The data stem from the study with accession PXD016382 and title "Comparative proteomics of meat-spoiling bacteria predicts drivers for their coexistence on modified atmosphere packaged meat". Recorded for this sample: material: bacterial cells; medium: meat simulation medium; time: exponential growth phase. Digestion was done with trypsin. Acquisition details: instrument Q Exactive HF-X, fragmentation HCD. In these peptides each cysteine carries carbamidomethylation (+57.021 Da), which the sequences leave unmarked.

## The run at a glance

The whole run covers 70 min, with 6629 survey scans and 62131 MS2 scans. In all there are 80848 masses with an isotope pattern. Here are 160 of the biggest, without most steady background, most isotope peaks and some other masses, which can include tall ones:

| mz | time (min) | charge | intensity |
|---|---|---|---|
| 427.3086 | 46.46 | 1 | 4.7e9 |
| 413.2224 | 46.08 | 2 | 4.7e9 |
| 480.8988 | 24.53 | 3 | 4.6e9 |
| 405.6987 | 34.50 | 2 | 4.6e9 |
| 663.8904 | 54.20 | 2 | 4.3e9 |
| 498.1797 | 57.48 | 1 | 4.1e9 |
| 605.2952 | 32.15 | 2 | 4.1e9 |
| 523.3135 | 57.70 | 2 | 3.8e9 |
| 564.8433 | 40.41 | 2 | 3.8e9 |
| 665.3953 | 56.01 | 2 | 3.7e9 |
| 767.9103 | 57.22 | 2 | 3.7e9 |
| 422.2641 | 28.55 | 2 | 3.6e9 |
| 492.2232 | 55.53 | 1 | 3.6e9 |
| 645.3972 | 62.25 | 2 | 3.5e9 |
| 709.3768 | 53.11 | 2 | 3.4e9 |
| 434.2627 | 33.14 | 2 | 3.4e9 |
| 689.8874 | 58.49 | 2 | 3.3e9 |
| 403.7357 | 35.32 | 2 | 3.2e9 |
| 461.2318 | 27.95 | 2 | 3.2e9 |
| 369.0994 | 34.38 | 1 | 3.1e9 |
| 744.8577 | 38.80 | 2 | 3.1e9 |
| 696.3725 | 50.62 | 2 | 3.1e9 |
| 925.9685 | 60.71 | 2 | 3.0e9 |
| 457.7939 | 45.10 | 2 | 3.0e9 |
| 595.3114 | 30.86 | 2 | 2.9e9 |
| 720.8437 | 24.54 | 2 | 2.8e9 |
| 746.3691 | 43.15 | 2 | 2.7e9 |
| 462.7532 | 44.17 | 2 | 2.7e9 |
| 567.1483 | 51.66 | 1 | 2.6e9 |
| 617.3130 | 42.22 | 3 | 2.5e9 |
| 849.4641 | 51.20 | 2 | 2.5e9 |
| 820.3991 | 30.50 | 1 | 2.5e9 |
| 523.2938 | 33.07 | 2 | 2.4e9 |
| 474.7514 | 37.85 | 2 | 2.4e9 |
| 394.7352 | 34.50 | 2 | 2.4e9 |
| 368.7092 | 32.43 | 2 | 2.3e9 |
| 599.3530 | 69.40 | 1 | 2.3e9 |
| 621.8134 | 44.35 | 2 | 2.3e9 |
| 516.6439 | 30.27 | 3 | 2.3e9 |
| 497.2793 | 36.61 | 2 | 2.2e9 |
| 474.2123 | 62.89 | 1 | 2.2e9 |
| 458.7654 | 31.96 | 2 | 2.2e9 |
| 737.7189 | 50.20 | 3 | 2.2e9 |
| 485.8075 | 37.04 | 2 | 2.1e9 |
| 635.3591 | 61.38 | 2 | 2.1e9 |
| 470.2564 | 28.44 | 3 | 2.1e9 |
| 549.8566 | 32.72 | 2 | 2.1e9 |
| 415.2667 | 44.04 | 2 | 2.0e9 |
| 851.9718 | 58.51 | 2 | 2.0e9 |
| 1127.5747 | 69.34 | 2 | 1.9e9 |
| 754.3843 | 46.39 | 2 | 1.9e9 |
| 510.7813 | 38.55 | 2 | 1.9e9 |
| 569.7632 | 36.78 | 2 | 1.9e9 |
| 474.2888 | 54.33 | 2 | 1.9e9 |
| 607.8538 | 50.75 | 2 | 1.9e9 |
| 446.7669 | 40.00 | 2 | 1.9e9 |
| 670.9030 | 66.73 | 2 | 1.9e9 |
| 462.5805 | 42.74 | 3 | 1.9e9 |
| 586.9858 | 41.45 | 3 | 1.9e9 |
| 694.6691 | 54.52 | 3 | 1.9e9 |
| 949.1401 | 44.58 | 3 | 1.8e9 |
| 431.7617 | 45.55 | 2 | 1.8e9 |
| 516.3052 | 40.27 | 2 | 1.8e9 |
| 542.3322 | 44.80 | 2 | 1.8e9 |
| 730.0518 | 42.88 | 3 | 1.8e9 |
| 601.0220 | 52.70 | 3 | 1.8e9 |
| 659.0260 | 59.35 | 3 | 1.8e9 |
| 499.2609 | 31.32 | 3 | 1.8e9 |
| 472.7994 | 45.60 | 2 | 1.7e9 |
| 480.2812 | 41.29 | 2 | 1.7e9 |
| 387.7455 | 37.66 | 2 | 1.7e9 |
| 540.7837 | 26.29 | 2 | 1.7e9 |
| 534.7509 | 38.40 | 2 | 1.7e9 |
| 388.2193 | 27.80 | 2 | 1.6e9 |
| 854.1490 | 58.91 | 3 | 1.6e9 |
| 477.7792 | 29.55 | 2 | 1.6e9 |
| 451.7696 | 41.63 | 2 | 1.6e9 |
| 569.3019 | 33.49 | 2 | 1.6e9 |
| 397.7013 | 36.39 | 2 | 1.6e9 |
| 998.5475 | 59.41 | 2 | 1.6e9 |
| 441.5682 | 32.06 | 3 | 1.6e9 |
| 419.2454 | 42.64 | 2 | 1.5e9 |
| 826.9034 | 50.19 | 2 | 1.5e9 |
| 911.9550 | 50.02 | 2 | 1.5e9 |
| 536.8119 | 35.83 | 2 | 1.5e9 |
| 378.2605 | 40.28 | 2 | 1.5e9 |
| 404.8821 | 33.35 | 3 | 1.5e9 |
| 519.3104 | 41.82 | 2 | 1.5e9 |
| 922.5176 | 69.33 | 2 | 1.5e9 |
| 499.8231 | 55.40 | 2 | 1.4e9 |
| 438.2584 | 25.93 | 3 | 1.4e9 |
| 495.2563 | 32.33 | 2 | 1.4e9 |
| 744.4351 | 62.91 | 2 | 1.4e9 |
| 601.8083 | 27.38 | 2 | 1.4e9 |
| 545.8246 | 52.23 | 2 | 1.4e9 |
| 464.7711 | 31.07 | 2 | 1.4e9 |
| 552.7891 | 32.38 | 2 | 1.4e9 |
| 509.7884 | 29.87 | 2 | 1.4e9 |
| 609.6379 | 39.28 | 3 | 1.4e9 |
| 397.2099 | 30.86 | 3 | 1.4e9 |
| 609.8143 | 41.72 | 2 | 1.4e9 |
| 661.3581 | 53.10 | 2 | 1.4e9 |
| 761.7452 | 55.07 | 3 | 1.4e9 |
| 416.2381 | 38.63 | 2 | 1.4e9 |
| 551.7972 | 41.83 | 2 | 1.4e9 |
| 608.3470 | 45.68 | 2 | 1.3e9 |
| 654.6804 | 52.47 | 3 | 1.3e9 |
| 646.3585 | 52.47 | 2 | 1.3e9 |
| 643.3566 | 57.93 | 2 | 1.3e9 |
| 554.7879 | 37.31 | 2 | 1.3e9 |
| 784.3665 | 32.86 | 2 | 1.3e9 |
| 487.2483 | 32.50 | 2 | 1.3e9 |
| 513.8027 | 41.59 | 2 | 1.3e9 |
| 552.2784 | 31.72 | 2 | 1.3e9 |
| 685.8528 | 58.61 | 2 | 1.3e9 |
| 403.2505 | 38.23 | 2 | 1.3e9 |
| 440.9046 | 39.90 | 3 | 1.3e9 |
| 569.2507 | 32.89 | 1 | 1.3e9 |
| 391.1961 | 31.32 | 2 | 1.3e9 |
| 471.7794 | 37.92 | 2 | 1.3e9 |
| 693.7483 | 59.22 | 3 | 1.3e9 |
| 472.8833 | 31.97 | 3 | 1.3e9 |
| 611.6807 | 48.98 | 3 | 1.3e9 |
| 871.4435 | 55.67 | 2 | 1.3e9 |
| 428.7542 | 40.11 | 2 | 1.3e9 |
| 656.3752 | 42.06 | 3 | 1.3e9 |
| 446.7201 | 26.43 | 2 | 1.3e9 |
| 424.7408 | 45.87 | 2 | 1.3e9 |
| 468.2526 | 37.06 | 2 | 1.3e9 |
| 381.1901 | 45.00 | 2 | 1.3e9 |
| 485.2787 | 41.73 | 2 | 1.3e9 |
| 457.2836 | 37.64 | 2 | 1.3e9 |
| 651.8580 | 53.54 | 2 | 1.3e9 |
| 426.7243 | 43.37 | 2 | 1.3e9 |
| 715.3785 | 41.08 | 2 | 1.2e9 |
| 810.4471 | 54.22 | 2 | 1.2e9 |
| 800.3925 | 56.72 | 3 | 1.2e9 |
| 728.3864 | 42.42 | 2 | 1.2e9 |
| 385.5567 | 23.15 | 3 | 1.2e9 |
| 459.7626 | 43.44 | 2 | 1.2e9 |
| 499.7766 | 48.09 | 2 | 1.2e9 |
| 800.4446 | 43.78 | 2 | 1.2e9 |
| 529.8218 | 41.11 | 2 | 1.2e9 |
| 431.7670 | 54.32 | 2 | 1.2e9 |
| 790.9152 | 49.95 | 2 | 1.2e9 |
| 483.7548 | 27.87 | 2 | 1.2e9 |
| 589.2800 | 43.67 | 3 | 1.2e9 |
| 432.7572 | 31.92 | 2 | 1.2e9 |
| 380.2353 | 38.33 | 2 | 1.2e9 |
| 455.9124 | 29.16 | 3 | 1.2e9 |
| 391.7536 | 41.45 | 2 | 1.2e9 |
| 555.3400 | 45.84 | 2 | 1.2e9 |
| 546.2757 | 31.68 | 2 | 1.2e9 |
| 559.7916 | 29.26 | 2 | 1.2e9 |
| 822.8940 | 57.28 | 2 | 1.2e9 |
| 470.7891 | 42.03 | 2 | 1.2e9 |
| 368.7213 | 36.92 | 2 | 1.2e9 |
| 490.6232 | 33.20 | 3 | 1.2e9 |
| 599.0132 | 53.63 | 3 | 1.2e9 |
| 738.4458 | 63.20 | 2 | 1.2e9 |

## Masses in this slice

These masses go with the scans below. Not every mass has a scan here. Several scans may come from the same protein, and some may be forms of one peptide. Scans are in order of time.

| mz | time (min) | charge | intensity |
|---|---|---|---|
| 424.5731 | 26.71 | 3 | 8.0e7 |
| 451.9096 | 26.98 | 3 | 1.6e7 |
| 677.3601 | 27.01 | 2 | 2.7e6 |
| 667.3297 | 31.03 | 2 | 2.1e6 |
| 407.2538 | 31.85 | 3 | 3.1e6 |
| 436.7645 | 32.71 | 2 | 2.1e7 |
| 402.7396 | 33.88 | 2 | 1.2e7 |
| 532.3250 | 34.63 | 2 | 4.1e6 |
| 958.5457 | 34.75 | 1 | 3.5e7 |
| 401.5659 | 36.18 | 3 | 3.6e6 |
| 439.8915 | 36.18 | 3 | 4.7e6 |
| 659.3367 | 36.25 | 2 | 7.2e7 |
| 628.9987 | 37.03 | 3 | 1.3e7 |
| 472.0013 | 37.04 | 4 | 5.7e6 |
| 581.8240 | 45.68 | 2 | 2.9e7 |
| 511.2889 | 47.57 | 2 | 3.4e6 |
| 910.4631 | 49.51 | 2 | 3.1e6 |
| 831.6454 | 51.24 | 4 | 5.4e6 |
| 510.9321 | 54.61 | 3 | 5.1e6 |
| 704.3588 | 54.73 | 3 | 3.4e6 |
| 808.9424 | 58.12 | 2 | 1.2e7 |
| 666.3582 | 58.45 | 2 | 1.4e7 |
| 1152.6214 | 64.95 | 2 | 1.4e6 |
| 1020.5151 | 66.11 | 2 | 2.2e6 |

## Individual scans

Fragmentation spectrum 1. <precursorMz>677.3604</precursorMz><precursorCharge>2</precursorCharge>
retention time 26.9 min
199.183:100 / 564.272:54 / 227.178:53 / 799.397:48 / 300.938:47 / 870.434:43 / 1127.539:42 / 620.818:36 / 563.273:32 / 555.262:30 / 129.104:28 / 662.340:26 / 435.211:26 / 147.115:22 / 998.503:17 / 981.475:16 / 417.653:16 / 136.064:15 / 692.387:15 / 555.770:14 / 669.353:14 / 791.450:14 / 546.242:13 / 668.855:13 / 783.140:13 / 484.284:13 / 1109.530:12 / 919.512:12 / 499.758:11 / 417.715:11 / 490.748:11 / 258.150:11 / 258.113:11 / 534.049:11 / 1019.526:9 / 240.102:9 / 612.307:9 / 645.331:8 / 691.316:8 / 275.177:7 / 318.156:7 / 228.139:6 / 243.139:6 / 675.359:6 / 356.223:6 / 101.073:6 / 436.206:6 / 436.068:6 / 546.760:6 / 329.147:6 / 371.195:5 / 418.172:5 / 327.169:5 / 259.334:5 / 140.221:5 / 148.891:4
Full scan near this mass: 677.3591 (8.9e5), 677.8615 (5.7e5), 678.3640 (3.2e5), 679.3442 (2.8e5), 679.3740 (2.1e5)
First choice: LIEQAHVQCQK
Certainty: 99%
From: ComE operon protein 2 (RAK27_16845, A0AAW9JXF5)
Marked peaks: 147.115 (y1) | 275.177 (y2) | 435.211 (y3) | 563.273 (y4) | 662.340 (y5) | 799.397 (y6) | 870.434 (y7) | 998.503 (y8) | 499.758 (y8²⁺) | 1127.539 (y9) | 564.272 (y9²⁺) | 620.818 (y10²⁺) | 227.178 (b2) | 356.223 (b3) | 484.284 (b4) | 692.387 (b6) | 791.450 (b7) | 919.512 (b8) | 129.104 (y1-H2O) | 258.150 (y2-NH3) | 546.242 (y4-NH3) | 981.475 (y8-NH3) | 1109.530 (y9-H2O) | 555.262 (y9-H2O²⁺) | 612.307 (y10-NH3²⁺) | 675.359 (b6-NH3) | 199.183 (a2) | 668.855 (p-NH3²⁺) | 228.139 (int VQ) | 240.102 (int EQ-H2O) | 243.139 (int IE) | 258.113 (int EQ) | 371.195 (int IEQ) | 101.073 (Q immonium) | 669.353 (p-NH3²⁺ 13C)

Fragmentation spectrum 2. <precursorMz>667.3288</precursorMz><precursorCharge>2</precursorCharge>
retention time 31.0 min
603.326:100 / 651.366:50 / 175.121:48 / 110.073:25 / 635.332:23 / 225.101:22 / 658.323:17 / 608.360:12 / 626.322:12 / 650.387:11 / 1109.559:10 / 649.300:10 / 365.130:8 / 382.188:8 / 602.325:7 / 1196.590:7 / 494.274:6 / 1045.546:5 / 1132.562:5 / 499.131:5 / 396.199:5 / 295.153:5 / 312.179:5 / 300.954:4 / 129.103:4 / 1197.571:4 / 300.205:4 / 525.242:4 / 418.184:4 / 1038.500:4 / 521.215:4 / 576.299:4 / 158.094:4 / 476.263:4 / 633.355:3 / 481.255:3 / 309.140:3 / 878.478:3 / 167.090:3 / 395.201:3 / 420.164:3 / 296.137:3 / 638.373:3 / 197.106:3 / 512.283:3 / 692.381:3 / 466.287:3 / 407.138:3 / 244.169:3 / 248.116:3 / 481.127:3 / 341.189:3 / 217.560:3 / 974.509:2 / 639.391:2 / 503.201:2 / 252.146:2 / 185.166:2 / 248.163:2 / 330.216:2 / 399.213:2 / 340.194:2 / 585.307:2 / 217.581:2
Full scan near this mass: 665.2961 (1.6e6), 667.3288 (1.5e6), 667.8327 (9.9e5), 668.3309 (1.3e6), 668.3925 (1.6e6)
First choice: HSACSVAM[+15.9949]TVVR
Certainty: 98%
From: DNA polymerase III polC-type (RAK27_10810, A0AAW9K4N2)
Marked peaks: 175.121 (y1) | 692.381 (y6) | 878.478 (y8) | 1038.500 (y9) | 1109.559 (y10) | 1196.590 (y11) | 225.101 (b2) | 296.137 (b3) | 158.094 (y1-NH3) | 603.326 (y5-H2O) | 197.106 (a2) | 635.332 (p-CH4SO²⁺) | 658.323 (p-H2O²⁺) | 110.073 (H immonium)

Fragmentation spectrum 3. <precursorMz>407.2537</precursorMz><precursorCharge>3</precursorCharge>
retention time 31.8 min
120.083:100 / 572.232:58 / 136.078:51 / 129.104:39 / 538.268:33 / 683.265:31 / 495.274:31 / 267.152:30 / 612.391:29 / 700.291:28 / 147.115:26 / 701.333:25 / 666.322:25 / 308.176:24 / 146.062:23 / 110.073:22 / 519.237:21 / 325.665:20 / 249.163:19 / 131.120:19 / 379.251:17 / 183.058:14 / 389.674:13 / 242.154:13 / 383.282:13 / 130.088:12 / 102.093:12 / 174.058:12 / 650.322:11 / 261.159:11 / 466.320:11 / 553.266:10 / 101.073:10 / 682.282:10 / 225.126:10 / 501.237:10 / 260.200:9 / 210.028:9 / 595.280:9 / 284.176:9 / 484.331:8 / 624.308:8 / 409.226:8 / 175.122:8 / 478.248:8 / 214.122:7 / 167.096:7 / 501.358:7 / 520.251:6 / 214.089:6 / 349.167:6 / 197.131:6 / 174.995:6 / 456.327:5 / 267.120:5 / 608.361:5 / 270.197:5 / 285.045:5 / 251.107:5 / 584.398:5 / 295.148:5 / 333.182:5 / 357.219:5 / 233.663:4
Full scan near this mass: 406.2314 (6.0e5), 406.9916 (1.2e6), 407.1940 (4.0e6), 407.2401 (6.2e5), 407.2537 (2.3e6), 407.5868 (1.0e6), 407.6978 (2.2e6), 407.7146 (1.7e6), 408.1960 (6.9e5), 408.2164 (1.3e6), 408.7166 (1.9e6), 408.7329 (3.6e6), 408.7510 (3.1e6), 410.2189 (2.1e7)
First choice: RLLTQLPNHK
Certainty: 99%
From: DNA polymerase III polC-type (RAK27_10810, A0AAW9K4N2)
Marked peaks: 147.115 (y1) | 284.176 (y2) | 495.274 (y4) | 608.361 (y5) | 270.197 (b2) | 383.282 (b3) | 484.331 (b4) | 612.391 (b5) | 129.104 (y1-H2O) | 130.088 (y1-NH3) | 267.152 (y2-NH3) | 478.248 (y4-NH3) | 466.320 (b4-H2O) | 233.663 (b4-H2O²⁺) | 584.398 (a5) | 101.073 (Q immonium) | 110.073 (H immonium)

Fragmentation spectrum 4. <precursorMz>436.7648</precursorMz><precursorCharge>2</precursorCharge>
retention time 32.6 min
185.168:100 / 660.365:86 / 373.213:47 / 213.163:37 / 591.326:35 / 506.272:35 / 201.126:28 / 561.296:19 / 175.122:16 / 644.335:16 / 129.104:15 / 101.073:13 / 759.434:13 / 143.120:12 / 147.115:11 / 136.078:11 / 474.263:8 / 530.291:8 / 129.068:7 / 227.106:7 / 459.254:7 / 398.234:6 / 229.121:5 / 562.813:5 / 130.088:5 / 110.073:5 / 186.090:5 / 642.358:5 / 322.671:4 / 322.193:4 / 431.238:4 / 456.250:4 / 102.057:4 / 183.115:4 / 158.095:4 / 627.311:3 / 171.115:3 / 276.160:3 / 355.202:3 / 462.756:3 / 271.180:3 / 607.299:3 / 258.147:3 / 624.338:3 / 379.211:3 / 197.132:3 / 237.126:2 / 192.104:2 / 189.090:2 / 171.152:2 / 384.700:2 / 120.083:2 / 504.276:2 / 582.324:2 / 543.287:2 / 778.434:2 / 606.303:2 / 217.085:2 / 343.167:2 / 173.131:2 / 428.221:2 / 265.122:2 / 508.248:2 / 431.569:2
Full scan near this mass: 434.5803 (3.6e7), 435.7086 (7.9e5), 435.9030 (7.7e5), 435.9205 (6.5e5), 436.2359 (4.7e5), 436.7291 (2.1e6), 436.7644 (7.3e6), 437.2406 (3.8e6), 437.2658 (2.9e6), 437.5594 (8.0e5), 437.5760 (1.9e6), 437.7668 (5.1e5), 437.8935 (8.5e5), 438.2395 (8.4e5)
First choice: LVVSTPEK
Certainty: 99%
From: L-serine deaminase (sdaAB, A0AAW9K6S1)
Marked peaks: 147.115 (y1) | 276.160 (y2) | 373.213 (y3) | 474.263 (y4) | 561.296 (y5) | 660.365 (y6) | 759.434 (y7) | 213.163 (b2) | 129.104 (y1-H2O) | 130.088 (y1-NH3) | 258.147 (y2-H2O) | 355.202 (y3-H2O) | 456.250 (y4-H2O) | 229.121 (y4-NH3²⁺) | 543.287 (y5-H2O) | 642.358 (y6-H2O) | 185.168 (a2) | 189.090 (int ST) | 227.106 (int PE) | 102.057 (E immonium)

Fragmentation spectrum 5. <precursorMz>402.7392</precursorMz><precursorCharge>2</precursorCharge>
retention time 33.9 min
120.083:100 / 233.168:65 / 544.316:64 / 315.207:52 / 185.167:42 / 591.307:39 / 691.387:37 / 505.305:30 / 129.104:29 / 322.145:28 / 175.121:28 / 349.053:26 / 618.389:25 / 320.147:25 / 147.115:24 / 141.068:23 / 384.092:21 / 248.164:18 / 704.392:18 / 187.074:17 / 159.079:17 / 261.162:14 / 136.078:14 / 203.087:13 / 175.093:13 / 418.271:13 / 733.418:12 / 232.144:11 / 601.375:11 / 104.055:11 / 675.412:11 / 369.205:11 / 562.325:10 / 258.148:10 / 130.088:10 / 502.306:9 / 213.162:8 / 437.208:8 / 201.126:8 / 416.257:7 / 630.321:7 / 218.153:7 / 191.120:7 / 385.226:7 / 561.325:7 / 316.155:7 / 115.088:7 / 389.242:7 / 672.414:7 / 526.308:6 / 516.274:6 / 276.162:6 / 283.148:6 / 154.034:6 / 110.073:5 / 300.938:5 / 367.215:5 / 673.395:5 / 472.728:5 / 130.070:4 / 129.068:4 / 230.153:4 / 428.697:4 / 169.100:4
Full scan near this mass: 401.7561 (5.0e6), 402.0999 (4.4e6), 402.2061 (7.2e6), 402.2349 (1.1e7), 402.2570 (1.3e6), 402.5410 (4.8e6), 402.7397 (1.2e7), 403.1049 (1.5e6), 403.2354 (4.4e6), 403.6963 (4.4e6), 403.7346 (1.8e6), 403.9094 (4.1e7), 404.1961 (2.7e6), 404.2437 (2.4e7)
First choice: IFGATPAK
Certainty: 99%
From: L-serine deaminase (sdaAB, A0AAW9K6S1)
Marked peaks: 147.115 (y1) | 218.153 (y2) | 315.207 (y3) | 416.257 (y4) | 544.316 (y6) | 691.387 (y7) | 261.162 (b2) | 129.104 (y1-H2O) | 130.088 (y1-NH3) | 201.126 (y2-NH3) | 526.308 (y6-H2O) | 233.168 (a2) | 120.083 (F immonium)

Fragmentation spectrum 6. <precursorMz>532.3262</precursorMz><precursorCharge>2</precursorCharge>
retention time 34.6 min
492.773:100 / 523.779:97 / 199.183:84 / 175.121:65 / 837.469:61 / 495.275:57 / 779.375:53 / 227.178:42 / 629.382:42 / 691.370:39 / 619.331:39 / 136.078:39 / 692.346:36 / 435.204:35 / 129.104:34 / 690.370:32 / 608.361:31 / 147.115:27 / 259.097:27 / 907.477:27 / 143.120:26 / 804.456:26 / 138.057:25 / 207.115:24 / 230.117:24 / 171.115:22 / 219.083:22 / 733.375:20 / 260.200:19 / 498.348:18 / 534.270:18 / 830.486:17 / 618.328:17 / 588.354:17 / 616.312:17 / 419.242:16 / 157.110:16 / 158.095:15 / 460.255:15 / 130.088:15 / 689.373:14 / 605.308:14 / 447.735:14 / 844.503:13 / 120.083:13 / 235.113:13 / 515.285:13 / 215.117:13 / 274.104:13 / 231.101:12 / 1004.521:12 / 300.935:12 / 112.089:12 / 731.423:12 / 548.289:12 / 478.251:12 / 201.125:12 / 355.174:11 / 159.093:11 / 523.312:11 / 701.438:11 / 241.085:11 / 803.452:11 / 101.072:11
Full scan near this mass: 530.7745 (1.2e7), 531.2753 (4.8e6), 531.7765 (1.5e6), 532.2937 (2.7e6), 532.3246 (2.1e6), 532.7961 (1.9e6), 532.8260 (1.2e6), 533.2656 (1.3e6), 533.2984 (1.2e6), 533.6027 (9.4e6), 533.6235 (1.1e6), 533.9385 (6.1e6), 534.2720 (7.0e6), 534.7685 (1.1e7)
Relative to scan 3, this peptide measures about 156.10 Da lighter. Shared peaks include that scan's y1, y4 and y5. Shifted by that mass: scan 3's b3 to 227.178 (b2 here).
First choice: LLTQLPNHK
Certainty: 75%
From: DNA polymerase III polC-type (RAK27_10810, A0AAW9K4N2), if the peptide is right
Marked peaks: 147.115 (y1) | 495.275 (y4) | 608.361 (y5) | 837.469 (y7) | 419.242 (y7²⁺) | 227.178 (b2) | 129.104 (y1-H2O) | 130.088 (y1-NH3) | 478.251 (y4-NH3) | 199.183 (a2) | 101.072 (Q immonium)
Likely interfering peptide: RYDLANVGR, charge 2, m/z 532.29; its peaks: 175.121 (y1) | 435.204 (b3) | 548.289 (b4) | 619.331 (b5) | 629.382 (y6) | 733.375 (b6) | 907.477 (y8)

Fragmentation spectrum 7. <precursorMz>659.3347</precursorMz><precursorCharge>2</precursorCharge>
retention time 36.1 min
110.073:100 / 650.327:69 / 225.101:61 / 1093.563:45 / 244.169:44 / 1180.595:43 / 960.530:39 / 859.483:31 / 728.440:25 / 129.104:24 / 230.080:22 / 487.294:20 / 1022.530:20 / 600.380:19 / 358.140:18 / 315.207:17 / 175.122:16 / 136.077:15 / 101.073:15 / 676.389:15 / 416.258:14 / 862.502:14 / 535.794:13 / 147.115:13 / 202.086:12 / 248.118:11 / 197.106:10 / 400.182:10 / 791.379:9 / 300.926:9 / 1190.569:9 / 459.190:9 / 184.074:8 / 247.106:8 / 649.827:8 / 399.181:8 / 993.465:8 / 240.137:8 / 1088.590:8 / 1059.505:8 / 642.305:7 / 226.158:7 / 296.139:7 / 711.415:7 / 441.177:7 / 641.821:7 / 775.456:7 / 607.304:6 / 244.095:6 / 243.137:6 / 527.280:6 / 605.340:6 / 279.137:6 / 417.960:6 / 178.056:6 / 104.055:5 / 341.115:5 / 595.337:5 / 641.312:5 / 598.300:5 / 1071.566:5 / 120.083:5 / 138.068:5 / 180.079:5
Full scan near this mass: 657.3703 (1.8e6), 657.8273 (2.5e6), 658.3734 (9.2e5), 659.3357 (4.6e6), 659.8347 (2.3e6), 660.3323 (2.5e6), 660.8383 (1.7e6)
Relative to scan 2, this peptide measures about 15.99 Da lighter. Recurring here: that scan's b2, b3 and y1. Moved by the same mass: scan 2's y6 to 676.389, y8 to 862.502, y9 to 1022.530, y10 to 1093.563, y11 to 1180.595.
First choice: HSACSVAMTVVR
Certainty: 99%
From: DNA polymerase III polC-type (RAK27_10810, A0AAW9K4N2)
Marked peaks: 175.122 (y1) | 676.389 (y6) | 775.456 (y7) | 862.502 (y8) | 1022.530 (y9) | 1093.563 (y10) | 1180.595 (y11) | 225.101 (b2) | 296.139 (b3) | 197.106 (a2) | 650.327 (p-H2O²⁺) | 104.055 (M immonium) | 110.073 (H immonium)

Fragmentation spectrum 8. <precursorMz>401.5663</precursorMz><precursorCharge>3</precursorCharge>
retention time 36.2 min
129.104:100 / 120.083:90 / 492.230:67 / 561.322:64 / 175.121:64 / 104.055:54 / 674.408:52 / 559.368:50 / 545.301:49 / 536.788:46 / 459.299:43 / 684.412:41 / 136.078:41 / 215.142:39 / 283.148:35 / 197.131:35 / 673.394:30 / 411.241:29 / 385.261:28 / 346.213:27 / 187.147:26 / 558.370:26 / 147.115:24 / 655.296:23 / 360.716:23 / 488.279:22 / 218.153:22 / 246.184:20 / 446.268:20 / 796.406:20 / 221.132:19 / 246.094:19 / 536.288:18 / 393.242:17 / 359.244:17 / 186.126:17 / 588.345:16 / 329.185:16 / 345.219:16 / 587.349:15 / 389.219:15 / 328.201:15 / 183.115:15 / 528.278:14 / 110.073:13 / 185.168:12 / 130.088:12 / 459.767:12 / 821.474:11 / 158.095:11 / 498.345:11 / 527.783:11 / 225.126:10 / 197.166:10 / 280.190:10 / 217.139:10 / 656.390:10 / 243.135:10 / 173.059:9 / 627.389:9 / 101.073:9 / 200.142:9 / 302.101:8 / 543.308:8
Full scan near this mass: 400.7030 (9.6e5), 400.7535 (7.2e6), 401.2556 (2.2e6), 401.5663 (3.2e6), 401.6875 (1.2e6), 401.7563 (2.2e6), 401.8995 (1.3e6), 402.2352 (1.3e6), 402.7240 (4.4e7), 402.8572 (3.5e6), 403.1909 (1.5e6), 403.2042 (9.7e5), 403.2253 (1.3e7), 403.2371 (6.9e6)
First choice: INGPHGEIPIR
Certainty: 99%
From: Alpha/beta hydrolase (RAK27_10105, A0AAW9JUR9)
Marked peaks: 175.121 (y1) | 385.261 (y3) | 498.345 (y4) | 627.389 (y5) | 684.412 (y6) | 821.474 (y7) | 411.241 (y7²⁺) | 459.767 (y8²⁺) | 488.279 (y9²⁺) | 545.301 (y10²⁺) | 158.095 (y1-NH3) | 536.788 (y10-NH3²⁺) | 200.142 (a2) | 110.073 (H immonium)

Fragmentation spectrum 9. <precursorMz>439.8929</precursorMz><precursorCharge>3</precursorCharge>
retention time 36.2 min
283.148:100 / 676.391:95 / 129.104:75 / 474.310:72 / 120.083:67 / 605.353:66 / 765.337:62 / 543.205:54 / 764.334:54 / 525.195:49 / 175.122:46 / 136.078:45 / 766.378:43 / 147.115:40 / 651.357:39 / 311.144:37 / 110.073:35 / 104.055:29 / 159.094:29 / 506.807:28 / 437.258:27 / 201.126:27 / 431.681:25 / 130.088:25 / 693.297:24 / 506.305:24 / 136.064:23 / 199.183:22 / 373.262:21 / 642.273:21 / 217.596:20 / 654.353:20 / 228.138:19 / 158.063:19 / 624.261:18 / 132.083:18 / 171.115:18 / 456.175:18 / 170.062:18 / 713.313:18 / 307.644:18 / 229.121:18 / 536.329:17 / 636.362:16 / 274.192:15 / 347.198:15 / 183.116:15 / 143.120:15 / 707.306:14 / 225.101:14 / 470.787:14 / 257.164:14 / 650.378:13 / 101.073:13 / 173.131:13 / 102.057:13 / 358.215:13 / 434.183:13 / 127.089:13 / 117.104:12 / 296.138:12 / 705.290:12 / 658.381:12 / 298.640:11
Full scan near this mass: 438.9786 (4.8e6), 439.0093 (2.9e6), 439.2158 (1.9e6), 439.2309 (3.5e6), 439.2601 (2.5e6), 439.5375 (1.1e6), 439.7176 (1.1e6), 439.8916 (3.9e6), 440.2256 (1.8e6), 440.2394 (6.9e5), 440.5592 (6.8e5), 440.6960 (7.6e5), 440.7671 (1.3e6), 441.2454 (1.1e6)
Same neutral mass as scan 7, in a different charge state and at about the same time. The peaks in common include scan 7's b2, b3, y1 and y6.
First choice: HSACSVAMTVVR
Certainty: 99%
From: DNA polymerase III polC-type (RAK27_10810, A0AAW9K4N2)
Marked peaks: 175.122 (y1) | 274.192 (y2) | 373.262 (y3) | 474.310 (y4) | 605.353 (y5) | 676.391 (y6) | 225.101 (b2) | 296.138 (b3) | 456.175 (b4) | 543.205 (b5) | 642.273 (b6) | 713.313 (b7) | 257.164 (y2-NH3) | 658.381 (y6-H2O) | 525.195 (b5-H2O) | 624.261 (b6-H2O) | 104.055 (M immonium) | 110.073 (H immonium)

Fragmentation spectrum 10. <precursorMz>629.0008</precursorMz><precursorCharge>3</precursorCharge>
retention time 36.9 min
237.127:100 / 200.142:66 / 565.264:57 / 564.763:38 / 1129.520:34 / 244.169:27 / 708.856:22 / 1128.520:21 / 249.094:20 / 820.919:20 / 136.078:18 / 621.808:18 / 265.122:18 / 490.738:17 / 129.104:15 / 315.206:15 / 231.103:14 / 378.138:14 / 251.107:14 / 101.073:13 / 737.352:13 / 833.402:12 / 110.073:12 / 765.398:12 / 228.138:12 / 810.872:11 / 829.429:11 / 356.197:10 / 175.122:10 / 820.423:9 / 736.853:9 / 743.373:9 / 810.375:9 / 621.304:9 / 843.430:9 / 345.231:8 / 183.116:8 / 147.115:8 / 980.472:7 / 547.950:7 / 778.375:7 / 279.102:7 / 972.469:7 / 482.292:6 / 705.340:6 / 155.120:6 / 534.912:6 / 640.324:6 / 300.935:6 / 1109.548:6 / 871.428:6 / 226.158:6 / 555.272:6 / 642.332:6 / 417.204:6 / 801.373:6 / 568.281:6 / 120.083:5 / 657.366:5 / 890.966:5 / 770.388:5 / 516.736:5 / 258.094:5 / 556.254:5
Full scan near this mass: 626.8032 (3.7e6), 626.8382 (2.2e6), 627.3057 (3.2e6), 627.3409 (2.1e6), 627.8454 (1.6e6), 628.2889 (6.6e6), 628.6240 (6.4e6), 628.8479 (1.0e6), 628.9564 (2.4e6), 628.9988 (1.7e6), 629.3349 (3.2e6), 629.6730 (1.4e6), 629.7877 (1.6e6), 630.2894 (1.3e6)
First choice: NIQIHGIHEADVQDAPK
Certainty: 99%
From: DNA polymerase III polC-type (RAK27_10810, A0AAW9K4N2)
Marked peaks: 147.115 (y1) | 244.169 (y2) | 315.206 (y3) | 657.366 (y6) | 843.430 (y8) | 972.469 (y9) | 555.272 (y10²⁺) | 640.324 (y12²⁺) | 708.856 (y13²⁺) | 765.398 (y14²⁺) | 829.429 (y15²⁺) | 228.138 (b2) | 356.197 (b3) | 129.104 (y1-H2O) | 226.158 (y2-H2O) | 820.423 (y15-H2O²⁺) | 820.919 (y15-NH3²⁺) | 200.142 (a2) | 101.073 (Q immonium) | 110.073 (H immonium)
Likely interfering peptide: DYFGAHTYER, charge 2, m/z 629.79; its peaks: 175.122 (y1) | 279.102 (b2) | 568.281 (y4) | 705.340 (y5) | 833.402 (y7) | 980.472 (y8)

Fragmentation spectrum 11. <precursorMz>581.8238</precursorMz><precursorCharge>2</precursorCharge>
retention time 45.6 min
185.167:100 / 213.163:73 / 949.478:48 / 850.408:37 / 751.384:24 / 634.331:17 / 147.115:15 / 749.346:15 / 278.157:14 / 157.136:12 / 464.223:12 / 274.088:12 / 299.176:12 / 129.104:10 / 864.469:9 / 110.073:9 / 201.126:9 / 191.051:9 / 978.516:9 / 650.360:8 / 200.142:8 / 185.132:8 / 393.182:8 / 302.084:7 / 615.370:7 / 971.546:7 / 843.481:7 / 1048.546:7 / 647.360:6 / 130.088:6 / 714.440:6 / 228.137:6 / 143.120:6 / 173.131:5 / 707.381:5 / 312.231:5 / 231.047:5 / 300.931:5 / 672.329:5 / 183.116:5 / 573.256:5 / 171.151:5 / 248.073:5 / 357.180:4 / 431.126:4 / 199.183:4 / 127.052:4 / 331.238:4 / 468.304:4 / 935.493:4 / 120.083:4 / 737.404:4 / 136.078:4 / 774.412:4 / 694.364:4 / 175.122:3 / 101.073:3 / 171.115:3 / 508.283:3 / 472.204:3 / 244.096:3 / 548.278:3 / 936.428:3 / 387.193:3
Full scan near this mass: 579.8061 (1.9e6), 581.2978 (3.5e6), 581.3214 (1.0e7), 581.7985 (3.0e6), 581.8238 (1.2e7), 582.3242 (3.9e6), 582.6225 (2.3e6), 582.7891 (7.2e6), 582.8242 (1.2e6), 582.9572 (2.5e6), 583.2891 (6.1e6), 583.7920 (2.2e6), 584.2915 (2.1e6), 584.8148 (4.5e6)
First choice: AINIGTMTVSR
Certainty: 90%
From: L-serine deaminase (sdaAB, A0AAW9K6S1)
Marked peaks: 175.122 (y1) | 694.364 (y6) | 751.384 (y7) | 864.469 (y8) | 978.516 (y9) | 185.132 (b2) | 299.176 (b3) | 157.136 (a2)

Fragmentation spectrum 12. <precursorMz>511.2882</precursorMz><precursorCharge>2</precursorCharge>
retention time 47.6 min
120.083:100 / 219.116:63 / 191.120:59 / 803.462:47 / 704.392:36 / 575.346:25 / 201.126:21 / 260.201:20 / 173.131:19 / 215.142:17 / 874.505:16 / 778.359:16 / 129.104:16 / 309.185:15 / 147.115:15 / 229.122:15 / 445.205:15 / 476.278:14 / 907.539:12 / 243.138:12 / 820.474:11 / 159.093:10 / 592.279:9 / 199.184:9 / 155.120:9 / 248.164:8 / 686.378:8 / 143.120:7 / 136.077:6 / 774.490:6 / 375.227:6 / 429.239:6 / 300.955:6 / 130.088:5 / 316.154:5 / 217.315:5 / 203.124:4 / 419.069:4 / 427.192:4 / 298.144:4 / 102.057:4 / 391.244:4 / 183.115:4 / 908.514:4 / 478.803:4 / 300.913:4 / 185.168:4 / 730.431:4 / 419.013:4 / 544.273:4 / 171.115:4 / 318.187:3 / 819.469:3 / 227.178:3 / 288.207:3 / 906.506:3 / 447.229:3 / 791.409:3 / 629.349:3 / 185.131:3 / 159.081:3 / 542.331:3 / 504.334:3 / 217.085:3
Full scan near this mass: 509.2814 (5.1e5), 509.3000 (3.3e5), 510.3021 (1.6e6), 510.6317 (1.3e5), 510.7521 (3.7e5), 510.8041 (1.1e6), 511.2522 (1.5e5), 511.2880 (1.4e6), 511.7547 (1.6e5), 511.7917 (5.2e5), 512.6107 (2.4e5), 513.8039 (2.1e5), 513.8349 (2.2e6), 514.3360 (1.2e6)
First choice: FAVEVTDLK
Certainty: 99%
From: Uncharacterized protein (RAK27_06200, A0AAW9K7H6)
Marked peaks: 147.115 (y1) | 260.201 (y2) | 375.227 (y3) | 476.278 (y4) | 575.346 (y5) | 704.392 (y6) | 803.462 (y7) | 874.505 (y8) | 219.116 (b2) | 318.187 (b3) | 447.229 (b4) | 129.104 (y1-H2O) | 130.088 (y1-NH3) | 686.378 (y6-H2O) | 429.239 (y8-NH3²⁺) | 191.120 (a2) | 143.120 (int AV-CO) | 171.115 (int AV) | 173.131 (int VT-CO) | 183.115 (int VT-H2O) | 201.126 (int VT) | 217.085 (int TD) | 229.122 (int VE) | 298.144 (int VTD-H2O) | 316.154 (int VTD) | 102.057 (E immonium) | 120.083 (F immonium)

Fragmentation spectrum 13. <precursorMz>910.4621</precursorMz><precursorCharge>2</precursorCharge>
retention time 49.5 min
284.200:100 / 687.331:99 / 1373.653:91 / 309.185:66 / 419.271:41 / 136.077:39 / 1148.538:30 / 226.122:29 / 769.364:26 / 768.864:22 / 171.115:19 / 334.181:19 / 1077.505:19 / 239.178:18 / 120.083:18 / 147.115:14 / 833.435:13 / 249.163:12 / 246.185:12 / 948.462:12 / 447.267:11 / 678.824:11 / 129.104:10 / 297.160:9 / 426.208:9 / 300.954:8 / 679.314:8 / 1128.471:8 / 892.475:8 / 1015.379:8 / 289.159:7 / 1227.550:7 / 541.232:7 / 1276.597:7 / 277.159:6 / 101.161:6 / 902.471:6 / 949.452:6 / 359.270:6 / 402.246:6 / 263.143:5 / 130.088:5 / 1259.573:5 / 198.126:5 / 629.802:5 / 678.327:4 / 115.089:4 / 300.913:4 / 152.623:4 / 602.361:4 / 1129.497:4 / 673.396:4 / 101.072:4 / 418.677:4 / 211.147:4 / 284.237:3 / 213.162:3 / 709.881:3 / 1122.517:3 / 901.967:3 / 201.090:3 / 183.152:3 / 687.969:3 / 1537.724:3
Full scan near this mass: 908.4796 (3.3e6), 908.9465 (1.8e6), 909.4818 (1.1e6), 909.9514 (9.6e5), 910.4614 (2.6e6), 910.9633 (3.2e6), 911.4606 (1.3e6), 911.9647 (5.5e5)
First choice: IGLYPQAEDCANEIVK
Certainty: 99%
From: Alpha/beta hydrolase (RAK27_10105, A0AAW9JUR9)
Marked peaks: 147.115 (y1) | 246.185 (y2) | 359.270 (y3) | 602.361 (y5) | 673.396 (y6) | 833.435 (y7) | 948.462 (y8) | 1077.505 (y9) | 1148.538 (y10) | 1276.597 (y11) | 1373.653 (y12) | 687.331 (y12²⁺) | 768.864 (y13²⁺) | 171.115 (b2) | 284.200 (b3) | 447.267 (b4) | 129.104 (y1-H2O) | 130.088 (y1-NH3) | 1259.573 (y11-NH3) | 629.802 (y11-H2O²⁺) | 678.327 (y12-H2O²⁺) | 678.824 (y12-NH3²⁺) | 419.271 (a4) | 198.126 (int PQ-CO) | 201.090 (int AE) | 213.162 (int IV) | 226.122 (int PQ) | 249.163 (int LY-CO) | 277.159 (int LY) | 297.160 (int PQA) | 334.181 (int GLY) | 541.232 (int PQAED) | 101.072 (Q immonium) | 136.077 (Y immonium) | 769.364 (y13²⁺ 13C)

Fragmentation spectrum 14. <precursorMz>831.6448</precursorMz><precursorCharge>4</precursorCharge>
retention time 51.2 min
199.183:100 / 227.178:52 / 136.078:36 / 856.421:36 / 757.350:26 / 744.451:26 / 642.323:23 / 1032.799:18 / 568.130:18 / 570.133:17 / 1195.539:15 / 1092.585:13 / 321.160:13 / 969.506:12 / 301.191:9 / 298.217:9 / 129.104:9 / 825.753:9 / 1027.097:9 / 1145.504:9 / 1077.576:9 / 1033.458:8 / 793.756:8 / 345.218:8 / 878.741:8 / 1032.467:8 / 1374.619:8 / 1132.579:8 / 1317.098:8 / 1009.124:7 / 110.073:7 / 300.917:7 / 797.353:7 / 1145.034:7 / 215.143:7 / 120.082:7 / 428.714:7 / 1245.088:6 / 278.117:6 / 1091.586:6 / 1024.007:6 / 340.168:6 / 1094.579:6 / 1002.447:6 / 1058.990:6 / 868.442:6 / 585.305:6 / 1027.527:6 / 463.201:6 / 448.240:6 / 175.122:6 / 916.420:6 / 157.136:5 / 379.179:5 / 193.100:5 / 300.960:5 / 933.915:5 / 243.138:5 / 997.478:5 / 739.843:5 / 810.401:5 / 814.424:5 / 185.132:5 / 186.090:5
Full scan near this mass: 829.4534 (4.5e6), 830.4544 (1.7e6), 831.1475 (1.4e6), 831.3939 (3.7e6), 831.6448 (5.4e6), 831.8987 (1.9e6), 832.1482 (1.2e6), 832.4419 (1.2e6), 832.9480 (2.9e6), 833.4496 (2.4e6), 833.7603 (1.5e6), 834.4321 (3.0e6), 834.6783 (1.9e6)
First choice: IIAGGYN[+0.9840]GSVTGDLHCIDEGCYIVDGHCLR with an M+1 precursor
Certainty: 60%
Other contenders: IIAGGYNGSVTGDLHCIDEGCYIVDGHCLR with an M+2 precursor, probability 30%
From: ComE operon protein 2 (RAK27_16845, A0AAW9JXF5)
Marked peaks for the leading candidate: 175.122 (y1) | 448.240 (y3) | 585.305 (y4) | 642.323 (y5) | 757.350 (y6) | 379.179 (y6²⁺) | 856.421 (y7) | 428.714 (y7²⁺) | 969.506 (y8) | 1132.579 (y9) | 739.843 (y12²⁺) | 797.353 (y13²⁺) | 933.915 (y15²⁺) | 1002.447 (y16²⁺) | 1058.990 (y17²⁺) | 1195.539 (y20²⁺) | 1317.098 (y23²⁺) | 1374.619 (y24²⁺) | 1009.124 (y27³⁺) | 1032.799 (y28³⁺) | 227.178 (b2) | 298.217 (b3) | 199.183 (a2) | 157.136 (int IA-CO) | 185.132 (int IA) | 186.090 (int AGG) | 278.117 (int GGY) | 110.073 (H immonium) | 136.078 (Y immonium)

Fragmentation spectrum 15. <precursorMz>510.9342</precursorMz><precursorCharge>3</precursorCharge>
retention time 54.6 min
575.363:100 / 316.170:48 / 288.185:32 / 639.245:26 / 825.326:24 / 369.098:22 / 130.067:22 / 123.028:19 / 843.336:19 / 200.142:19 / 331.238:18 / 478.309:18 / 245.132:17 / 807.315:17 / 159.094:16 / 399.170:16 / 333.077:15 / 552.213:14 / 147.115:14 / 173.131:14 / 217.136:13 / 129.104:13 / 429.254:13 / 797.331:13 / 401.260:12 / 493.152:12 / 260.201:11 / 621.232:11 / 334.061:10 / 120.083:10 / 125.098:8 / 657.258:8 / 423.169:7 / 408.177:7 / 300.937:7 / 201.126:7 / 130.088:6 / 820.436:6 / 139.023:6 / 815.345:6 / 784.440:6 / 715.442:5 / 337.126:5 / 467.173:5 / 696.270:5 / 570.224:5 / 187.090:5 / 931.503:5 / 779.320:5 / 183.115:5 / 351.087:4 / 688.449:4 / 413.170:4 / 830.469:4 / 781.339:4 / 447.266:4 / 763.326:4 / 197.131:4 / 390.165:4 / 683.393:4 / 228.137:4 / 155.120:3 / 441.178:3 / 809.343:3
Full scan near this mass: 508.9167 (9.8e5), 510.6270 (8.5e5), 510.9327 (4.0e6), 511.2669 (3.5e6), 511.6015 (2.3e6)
First choice: ESSHESWIPFALK
Certainty: 99%
From: Uncharacterized protein (RAK27_06200, A0AAW9K7H6)
Marked peaks: 147.115 (y1) | 260.201 (y2) | 331.238 (y3) | 478.309 (y4) | 575.363 (y5) | 288.185 (y5²⁺) | 688.449 (y6) | 441.178 (b4) | 570.224 (b5) | 657.258 (b6) | 843.336 (b7) | 129.104 (y1-H2O) | 130.088 (y1-NH3) | 429.254 (y7-NH3²⁺) | 423.169 (b4-H2O) | 552.213 (b5-H2O) | 639.245 (b6-H2O) | 825.326 (b7-H2O) | 413.170 (b7-H2O²⁺) | 815.345 (a7) | 217.136 (int PF-CO) | 245.132 (int PF) | 316.170 (int PFA) | 120.083 (F immonium) | 159.094 (W immonium)

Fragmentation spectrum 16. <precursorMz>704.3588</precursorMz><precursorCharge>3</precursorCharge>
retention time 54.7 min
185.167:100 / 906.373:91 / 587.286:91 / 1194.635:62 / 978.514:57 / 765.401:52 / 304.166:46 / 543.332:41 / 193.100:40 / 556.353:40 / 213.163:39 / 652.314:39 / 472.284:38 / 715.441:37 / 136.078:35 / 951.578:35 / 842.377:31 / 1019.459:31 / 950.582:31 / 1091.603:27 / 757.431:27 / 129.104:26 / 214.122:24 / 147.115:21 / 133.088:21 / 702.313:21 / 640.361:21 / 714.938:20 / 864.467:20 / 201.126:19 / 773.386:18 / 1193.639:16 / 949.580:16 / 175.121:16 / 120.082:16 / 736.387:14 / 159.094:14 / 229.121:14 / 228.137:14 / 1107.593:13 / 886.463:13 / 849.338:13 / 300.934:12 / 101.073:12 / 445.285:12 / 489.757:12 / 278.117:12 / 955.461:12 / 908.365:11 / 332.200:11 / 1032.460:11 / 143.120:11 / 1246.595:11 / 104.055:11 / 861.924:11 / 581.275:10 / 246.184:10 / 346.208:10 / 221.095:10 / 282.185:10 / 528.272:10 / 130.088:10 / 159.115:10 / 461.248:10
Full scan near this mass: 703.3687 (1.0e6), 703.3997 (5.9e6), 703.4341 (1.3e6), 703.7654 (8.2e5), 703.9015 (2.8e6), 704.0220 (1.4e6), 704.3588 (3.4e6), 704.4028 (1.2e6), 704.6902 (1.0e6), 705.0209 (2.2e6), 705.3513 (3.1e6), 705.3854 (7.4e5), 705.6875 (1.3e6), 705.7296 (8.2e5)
First choice: GHGTDIALVGGLLGM[+15.9949]DPADER with an M+1 precursor
Certainty: 99%
From: L-serine deaminase (sdaAB, A0AAW9K6S1)
Marked peaks: 175.121 (y1) | 304.166 (y2) | 587.286 (y5) | 702.313 (y6) | 906.373 (y8) | 1019.459 (y9) | 1246.595 (y12) | 581.275 (b6) | 652.314 (b7) | 765.401 (b8) | 864.467 (b9) | 461.248 (b10²⁺) | 978.514 (b11) | 489.757 (b11²⁺) | 1091.603 (b12) | 842.377 (y8-CH4SO) | 955.461 (y9-CH4SO) | 214.122 (int VGG) | 228.137 (int GGL) | 104.055 (M immonium)

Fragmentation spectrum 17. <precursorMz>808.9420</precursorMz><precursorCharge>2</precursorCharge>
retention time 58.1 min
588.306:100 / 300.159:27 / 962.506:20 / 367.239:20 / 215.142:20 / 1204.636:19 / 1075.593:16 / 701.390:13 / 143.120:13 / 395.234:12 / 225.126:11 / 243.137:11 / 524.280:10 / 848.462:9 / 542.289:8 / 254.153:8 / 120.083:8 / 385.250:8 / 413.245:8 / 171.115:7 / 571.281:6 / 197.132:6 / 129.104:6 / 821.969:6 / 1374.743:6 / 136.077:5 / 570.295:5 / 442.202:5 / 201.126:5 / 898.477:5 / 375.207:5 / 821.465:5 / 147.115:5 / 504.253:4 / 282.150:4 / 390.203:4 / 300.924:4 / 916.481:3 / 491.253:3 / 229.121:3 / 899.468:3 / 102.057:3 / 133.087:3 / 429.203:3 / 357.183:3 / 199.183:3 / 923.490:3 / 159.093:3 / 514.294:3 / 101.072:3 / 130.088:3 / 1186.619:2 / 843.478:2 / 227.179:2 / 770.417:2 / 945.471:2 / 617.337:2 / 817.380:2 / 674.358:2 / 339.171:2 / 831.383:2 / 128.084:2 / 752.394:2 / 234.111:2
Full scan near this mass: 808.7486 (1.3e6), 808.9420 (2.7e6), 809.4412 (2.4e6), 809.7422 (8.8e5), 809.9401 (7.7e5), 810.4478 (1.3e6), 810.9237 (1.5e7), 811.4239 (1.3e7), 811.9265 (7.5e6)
First choice: ELGIEINFIPTNEK
Certainty: 99%
From: L-serine deaminase (sdaAB, A0AAW9K6S1)
Marked peaks: 147.115 (y1) | 390.203 (y3) | 491.253 (y4) | 588.306 (y5) | 701.390 (y6) | 848.462 (y7) | 962.506 (y8) | 1075.593 (y9) | 1204.636 (y10) | 1374.743 (y12) | 243.137 (b2) | 300.159 (b3) | 413.245 (b4) | 542.289 (b5) | 916.481 (b8) | 129.104 (y1-H2O) | 130.088 (y1-NH3) | 570.295 (y5-H2O) | 571.281 (y5-NH3) | 1186.619 (y10-H2O) | 225.126 (b2-H2O) | 282.150 (b3-H2O) | 395.234 (b4-H2O) | 524.280 (b5-H2O) | 752.394 (b7-NH3) | 898.477 (b8-H2O) | 899.468 (b8-NH3) | 102.057 (a1) | 215.142 (a2) | 385.250 (a4) | 514.294 (a5) | 143.120 (int LG-CO) | 171.115 (int LG) | 339.171 (int EIN-H2O) | 357.183 (int EIN) | 375.207 (int INF) | 442.202 (int PTNE) | 504.253 (int EINF) | 120.083 (F immonium)

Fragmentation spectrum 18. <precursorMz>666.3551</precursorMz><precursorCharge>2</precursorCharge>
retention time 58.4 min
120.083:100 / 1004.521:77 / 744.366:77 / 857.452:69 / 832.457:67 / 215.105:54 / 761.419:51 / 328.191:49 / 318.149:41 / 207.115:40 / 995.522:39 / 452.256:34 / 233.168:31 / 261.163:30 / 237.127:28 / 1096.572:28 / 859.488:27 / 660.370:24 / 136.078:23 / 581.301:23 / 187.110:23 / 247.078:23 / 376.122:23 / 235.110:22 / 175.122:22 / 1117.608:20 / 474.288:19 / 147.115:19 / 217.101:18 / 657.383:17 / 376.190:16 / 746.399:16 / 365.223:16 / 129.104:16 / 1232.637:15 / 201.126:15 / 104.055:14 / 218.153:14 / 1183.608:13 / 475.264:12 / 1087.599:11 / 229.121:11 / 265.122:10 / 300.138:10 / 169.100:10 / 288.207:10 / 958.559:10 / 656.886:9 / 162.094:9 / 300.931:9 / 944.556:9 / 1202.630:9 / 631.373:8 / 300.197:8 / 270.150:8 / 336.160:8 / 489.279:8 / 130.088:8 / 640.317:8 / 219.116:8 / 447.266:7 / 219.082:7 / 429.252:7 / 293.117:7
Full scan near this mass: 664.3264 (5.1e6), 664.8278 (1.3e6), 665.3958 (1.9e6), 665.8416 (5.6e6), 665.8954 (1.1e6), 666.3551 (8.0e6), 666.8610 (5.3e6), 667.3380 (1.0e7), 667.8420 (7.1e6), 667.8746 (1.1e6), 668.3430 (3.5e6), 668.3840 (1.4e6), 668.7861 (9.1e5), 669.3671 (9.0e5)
First choice: VDIFLYESFAK
Certainty: 99%
From: L-serine deaminase (sdaAB, A0AAW9K6S1)
Marked peaks: 147.115 (y1) | 218.153 (y2) | 365.223 (y3) | 452.256 (y4) | 581.301 (y5) | 744.366 (y6) | 857.452 (y7) | 1004.521 (y8) | 1117.608 (y9) | 1232.637 (y10) | 215.105 (b2) | 328.191 (b3) | 475.264 (b4) | 129.104 (y1-H2O) | 130.088 (y1-NH3) | 201.126 (y2-NH3) | 187.110 (a2) | 300.197 (a3) | 447.266 (a4) | 219.116 (int FA) | 229.121 (int DI) | 233.168 (int IF-CO) | 261.163 (int IF) | 265.122 (int YE-CO) | 293.117 (int YE) | 376.190 (int DIF) | 489.279 (int DIFL) | 120.083 (F immonium) | 136.078 (Y immonium)
Likely interfering peptide: FSTYATWWIR, charge 2, m/z 665.84; its peaks: 175.122 (y1) | 235.110 (b2) | 288.207 (y2) | 336.160 (b3) | 474.288 (y3) | 660.370 (y4) | 761.419 (y5) | 832.457 (y6) | 995.522 (y7) | 1096.572 (y8) | 1183.608 (y9)

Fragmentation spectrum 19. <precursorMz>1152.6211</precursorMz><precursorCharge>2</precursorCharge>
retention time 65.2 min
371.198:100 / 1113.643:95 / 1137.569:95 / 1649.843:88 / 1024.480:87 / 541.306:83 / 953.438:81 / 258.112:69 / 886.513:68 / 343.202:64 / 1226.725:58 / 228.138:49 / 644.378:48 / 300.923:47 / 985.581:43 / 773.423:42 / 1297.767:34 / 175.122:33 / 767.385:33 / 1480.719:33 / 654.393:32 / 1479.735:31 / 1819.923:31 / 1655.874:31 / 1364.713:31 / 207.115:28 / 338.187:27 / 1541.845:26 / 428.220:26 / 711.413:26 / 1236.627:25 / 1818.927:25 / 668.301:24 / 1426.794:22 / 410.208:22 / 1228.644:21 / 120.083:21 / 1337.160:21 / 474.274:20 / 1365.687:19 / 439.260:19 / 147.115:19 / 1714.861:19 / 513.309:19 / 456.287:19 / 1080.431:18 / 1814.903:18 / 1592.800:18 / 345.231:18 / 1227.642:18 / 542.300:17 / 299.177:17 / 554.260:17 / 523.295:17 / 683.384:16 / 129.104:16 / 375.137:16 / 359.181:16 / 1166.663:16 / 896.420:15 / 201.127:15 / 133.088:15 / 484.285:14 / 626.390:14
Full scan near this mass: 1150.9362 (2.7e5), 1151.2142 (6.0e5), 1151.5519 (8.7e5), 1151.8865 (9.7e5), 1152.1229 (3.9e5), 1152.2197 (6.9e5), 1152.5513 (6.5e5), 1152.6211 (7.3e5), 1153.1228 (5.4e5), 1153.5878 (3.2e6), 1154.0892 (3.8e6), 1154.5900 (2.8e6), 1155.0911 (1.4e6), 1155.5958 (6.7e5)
First choice: none found
Some peaks fit a peptide that may have been co-isolated: AADIIGIGLDQVIAGEVNSEYR, charge 2, m/z 1152.11; its peaks: 554.260 (y4) | 668.301 (y5) | 953.438 (y8) | 1236.627 (y11) | 1592.800 (y14) | 1819.923 (y17)

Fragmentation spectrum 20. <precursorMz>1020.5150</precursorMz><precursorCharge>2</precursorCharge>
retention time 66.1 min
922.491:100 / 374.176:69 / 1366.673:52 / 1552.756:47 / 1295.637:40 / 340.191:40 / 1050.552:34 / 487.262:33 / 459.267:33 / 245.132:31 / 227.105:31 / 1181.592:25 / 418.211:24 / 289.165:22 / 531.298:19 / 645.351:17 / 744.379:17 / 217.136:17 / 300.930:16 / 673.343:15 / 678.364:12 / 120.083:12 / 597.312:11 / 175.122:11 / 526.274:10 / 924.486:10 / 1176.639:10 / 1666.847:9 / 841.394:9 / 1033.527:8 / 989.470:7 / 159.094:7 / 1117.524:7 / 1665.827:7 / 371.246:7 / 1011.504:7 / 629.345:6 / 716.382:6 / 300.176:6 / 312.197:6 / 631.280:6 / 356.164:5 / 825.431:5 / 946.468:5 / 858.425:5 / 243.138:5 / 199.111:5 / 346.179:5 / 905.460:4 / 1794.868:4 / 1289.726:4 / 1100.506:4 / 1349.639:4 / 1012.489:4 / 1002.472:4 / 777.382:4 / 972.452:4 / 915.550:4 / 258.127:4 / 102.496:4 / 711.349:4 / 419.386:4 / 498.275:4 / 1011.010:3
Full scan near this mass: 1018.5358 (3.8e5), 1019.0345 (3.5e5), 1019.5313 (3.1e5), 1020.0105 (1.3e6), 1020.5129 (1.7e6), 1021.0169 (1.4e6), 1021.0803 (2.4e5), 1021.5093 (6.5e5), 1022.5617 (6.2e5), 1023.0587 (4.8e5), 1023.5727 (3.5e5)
First choice: FPEIWANMQPFFIENR with an M+1 precursor
Certainty: 99%
From: DNA polymerase III polC-type (RAK27_10810, A0AAW9K4N2)
Marked peaks: 175.122 (y1) | 289.165 (y2) | 418.211 (y3) | 531.298 (y4) | 678.364 (y5) | 825.431 (y6) | 922.491 (y7) | 1050.552 (y8) | 1181.592 (y9) | 1295.637 (y10) | 1366.673 (y11) | 1552.756 (y12) | 1665.827 (y13) | 1794.868 (y14) | 946.468 (y15²⁺) | 245.132 (b2) | 374.176 (b3) | 487.262 (b4) | 673.343 (b5) | 744.379 (b6) | 858.425 (b7) | 989.470 (b8) | 1117.524 (b9) | 905.460 (y7-NH3) | 1033.527 (y8-NH3) | 1349.639 (y11-NH3) | 356.164 (b3-H2O) | 841.394 (b7-NH3) | 972.452 (b8-NH3) | 1100.506 (b9-NH3) | 217.136 (a2) | 346.179 (a3) | 459.267 (a4) | 645.351 (a5) | 716.382 (a6) | 1011.010 (p-H2O²⁺) | 1011.504 (p-NH3²⁺) | 199.111 (int PE-CO) | 227.105 (int PE) | 243.138 (int EI) | 258.127 (int WA) | 300.176 (int IW) | 340.191 (int PEI) | 526.274 (int PEIW) | 597.312 (int PEIWA) | 120.083 (F immonium) | 159.094 (W immonium)

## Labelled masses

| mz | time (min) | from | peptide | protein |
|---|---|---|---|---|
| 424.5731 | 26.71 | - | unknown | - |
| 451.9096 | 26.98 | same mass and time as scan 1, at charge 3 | LIEQAHVQCQK | ComE operon protein 2 (A0AAW9JXF5) |
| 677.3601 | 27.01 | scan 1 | LIEQAHVQCQK | ComE operon protein 2 (A0AAW9JXF5) |
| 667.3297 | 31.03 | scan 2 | HSACSVAM[+15.9949]TVVR | DNA polymerase III polC-type (A0AAW9K4N2) |
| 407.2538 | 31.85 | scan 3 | RLLTQLPNHK | DNA polymerase III polC-type (A0AAW9K4N2) |
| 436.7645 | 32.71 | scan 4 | LVVSTPEK | sdaAB |
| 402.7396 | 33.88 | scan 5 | IFGATPAK | sdaAB |
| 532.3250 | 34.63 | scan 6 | LLTQLPNHK (uncertain) | DNA polymerase III polC-type (A0AAW9K4N2), if the peptide is right |
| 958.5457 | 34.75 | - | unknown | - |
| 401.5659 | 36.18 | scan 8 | INGPHGEIPIR | Alpha/beta hydrolase (A0AAW9JUR9) |
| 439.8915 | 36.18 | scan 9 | HSACSVAMTVVR | DNA polymerase III polC-type (A0AAW9K4N2) |
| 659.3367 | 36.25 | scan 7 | HSACSVAMTVVR | DNA polymerase III polC-type (A0AAW9K4N2) |
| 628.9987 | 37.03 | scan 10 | NIQIHGIHEADVQDAPK | DNA polymerase III polC-type (A0AAW9K4N2) |
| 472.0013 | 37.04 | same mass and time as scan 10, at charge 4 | NIQIHGIHEADVQDAPK | DNA polymerase III polC-type (A0AAW9K4N2) |
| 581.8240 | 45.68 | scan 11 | AINIGTMTVSR | sdaAB |
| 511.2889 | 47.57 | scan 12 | FAVEVTDLK | Uncharacterized protein (A0AAW9K7H6) |
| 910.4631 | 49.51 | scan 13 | IGLYPQAEDCANEIVK | Alpha/beta hydrolase (A0AAW9JUR9) |
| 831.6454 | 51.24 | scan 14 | IIAGGYN[+0.9840]GSVTGDLHCIDEGCYIVDGHCLR with an M+1 precursor (uncertain) | ComE operon protein 2 (A0AAW9JXF5) |
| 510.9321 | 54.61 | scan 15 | ESSHESWIPFALK | Uncharacterized protein (A0AAW9K7H6) |
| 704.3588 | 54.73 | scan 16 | GHGTDIALVGGLLGM[+15.9949]DPADER with an M+1 precursor | sdaAB |
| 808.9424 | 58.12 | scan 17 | ELGIEINFIPTNEK | sdaAB |
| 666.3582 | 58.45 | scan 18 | VDIFLYESFAK | sdaAB |
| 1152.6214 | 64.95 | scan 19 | unknown | - |
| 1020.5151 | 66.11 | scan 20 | FPEIWANMQPFFIENR with an M+1 precursor | DNA polymerase III polC-type (A0AAW9K4N2) |

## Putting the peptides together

- Scans 1 and 14: 2 peptides of ComE operon protein 2 (RAK27_16845, A0AAW9JXF5). These scans cover residues 38-67 and 128-138 of its 159 residues.
- Scans 2, 3, 7, 9, 10 and 20: 4 peptides of DNA polymerase III polC-type (RAK27_10810, A0AAW9K4N2). These scans cover residues 19-30, 52-84 and 123-132 of its 180 residues. Scan 6 may belong here too.
- Scans 4, 5, 11, 16, 17 and 18: 6 peptides of L-serine deaminase (sdaAB, A0AAW9K6S1). These scans cover residues 37-55, 59-79, 89-102, 111-118 and 173-183 of its 221 residues.
- Scans 8 and 13: 2 peptides of Alpha/beta hydrolase (RAK27_10105, A0AAW9JUR9). These scans cover residues 102-112 and 351-366 of its 373 residues.
- Scans 12 and 15: 2 peptides of Uncharacterized protein (RAK27_06200, A0AAW9K7H6). These scans cover residues 27-39 and 132-140 of its 158 residues.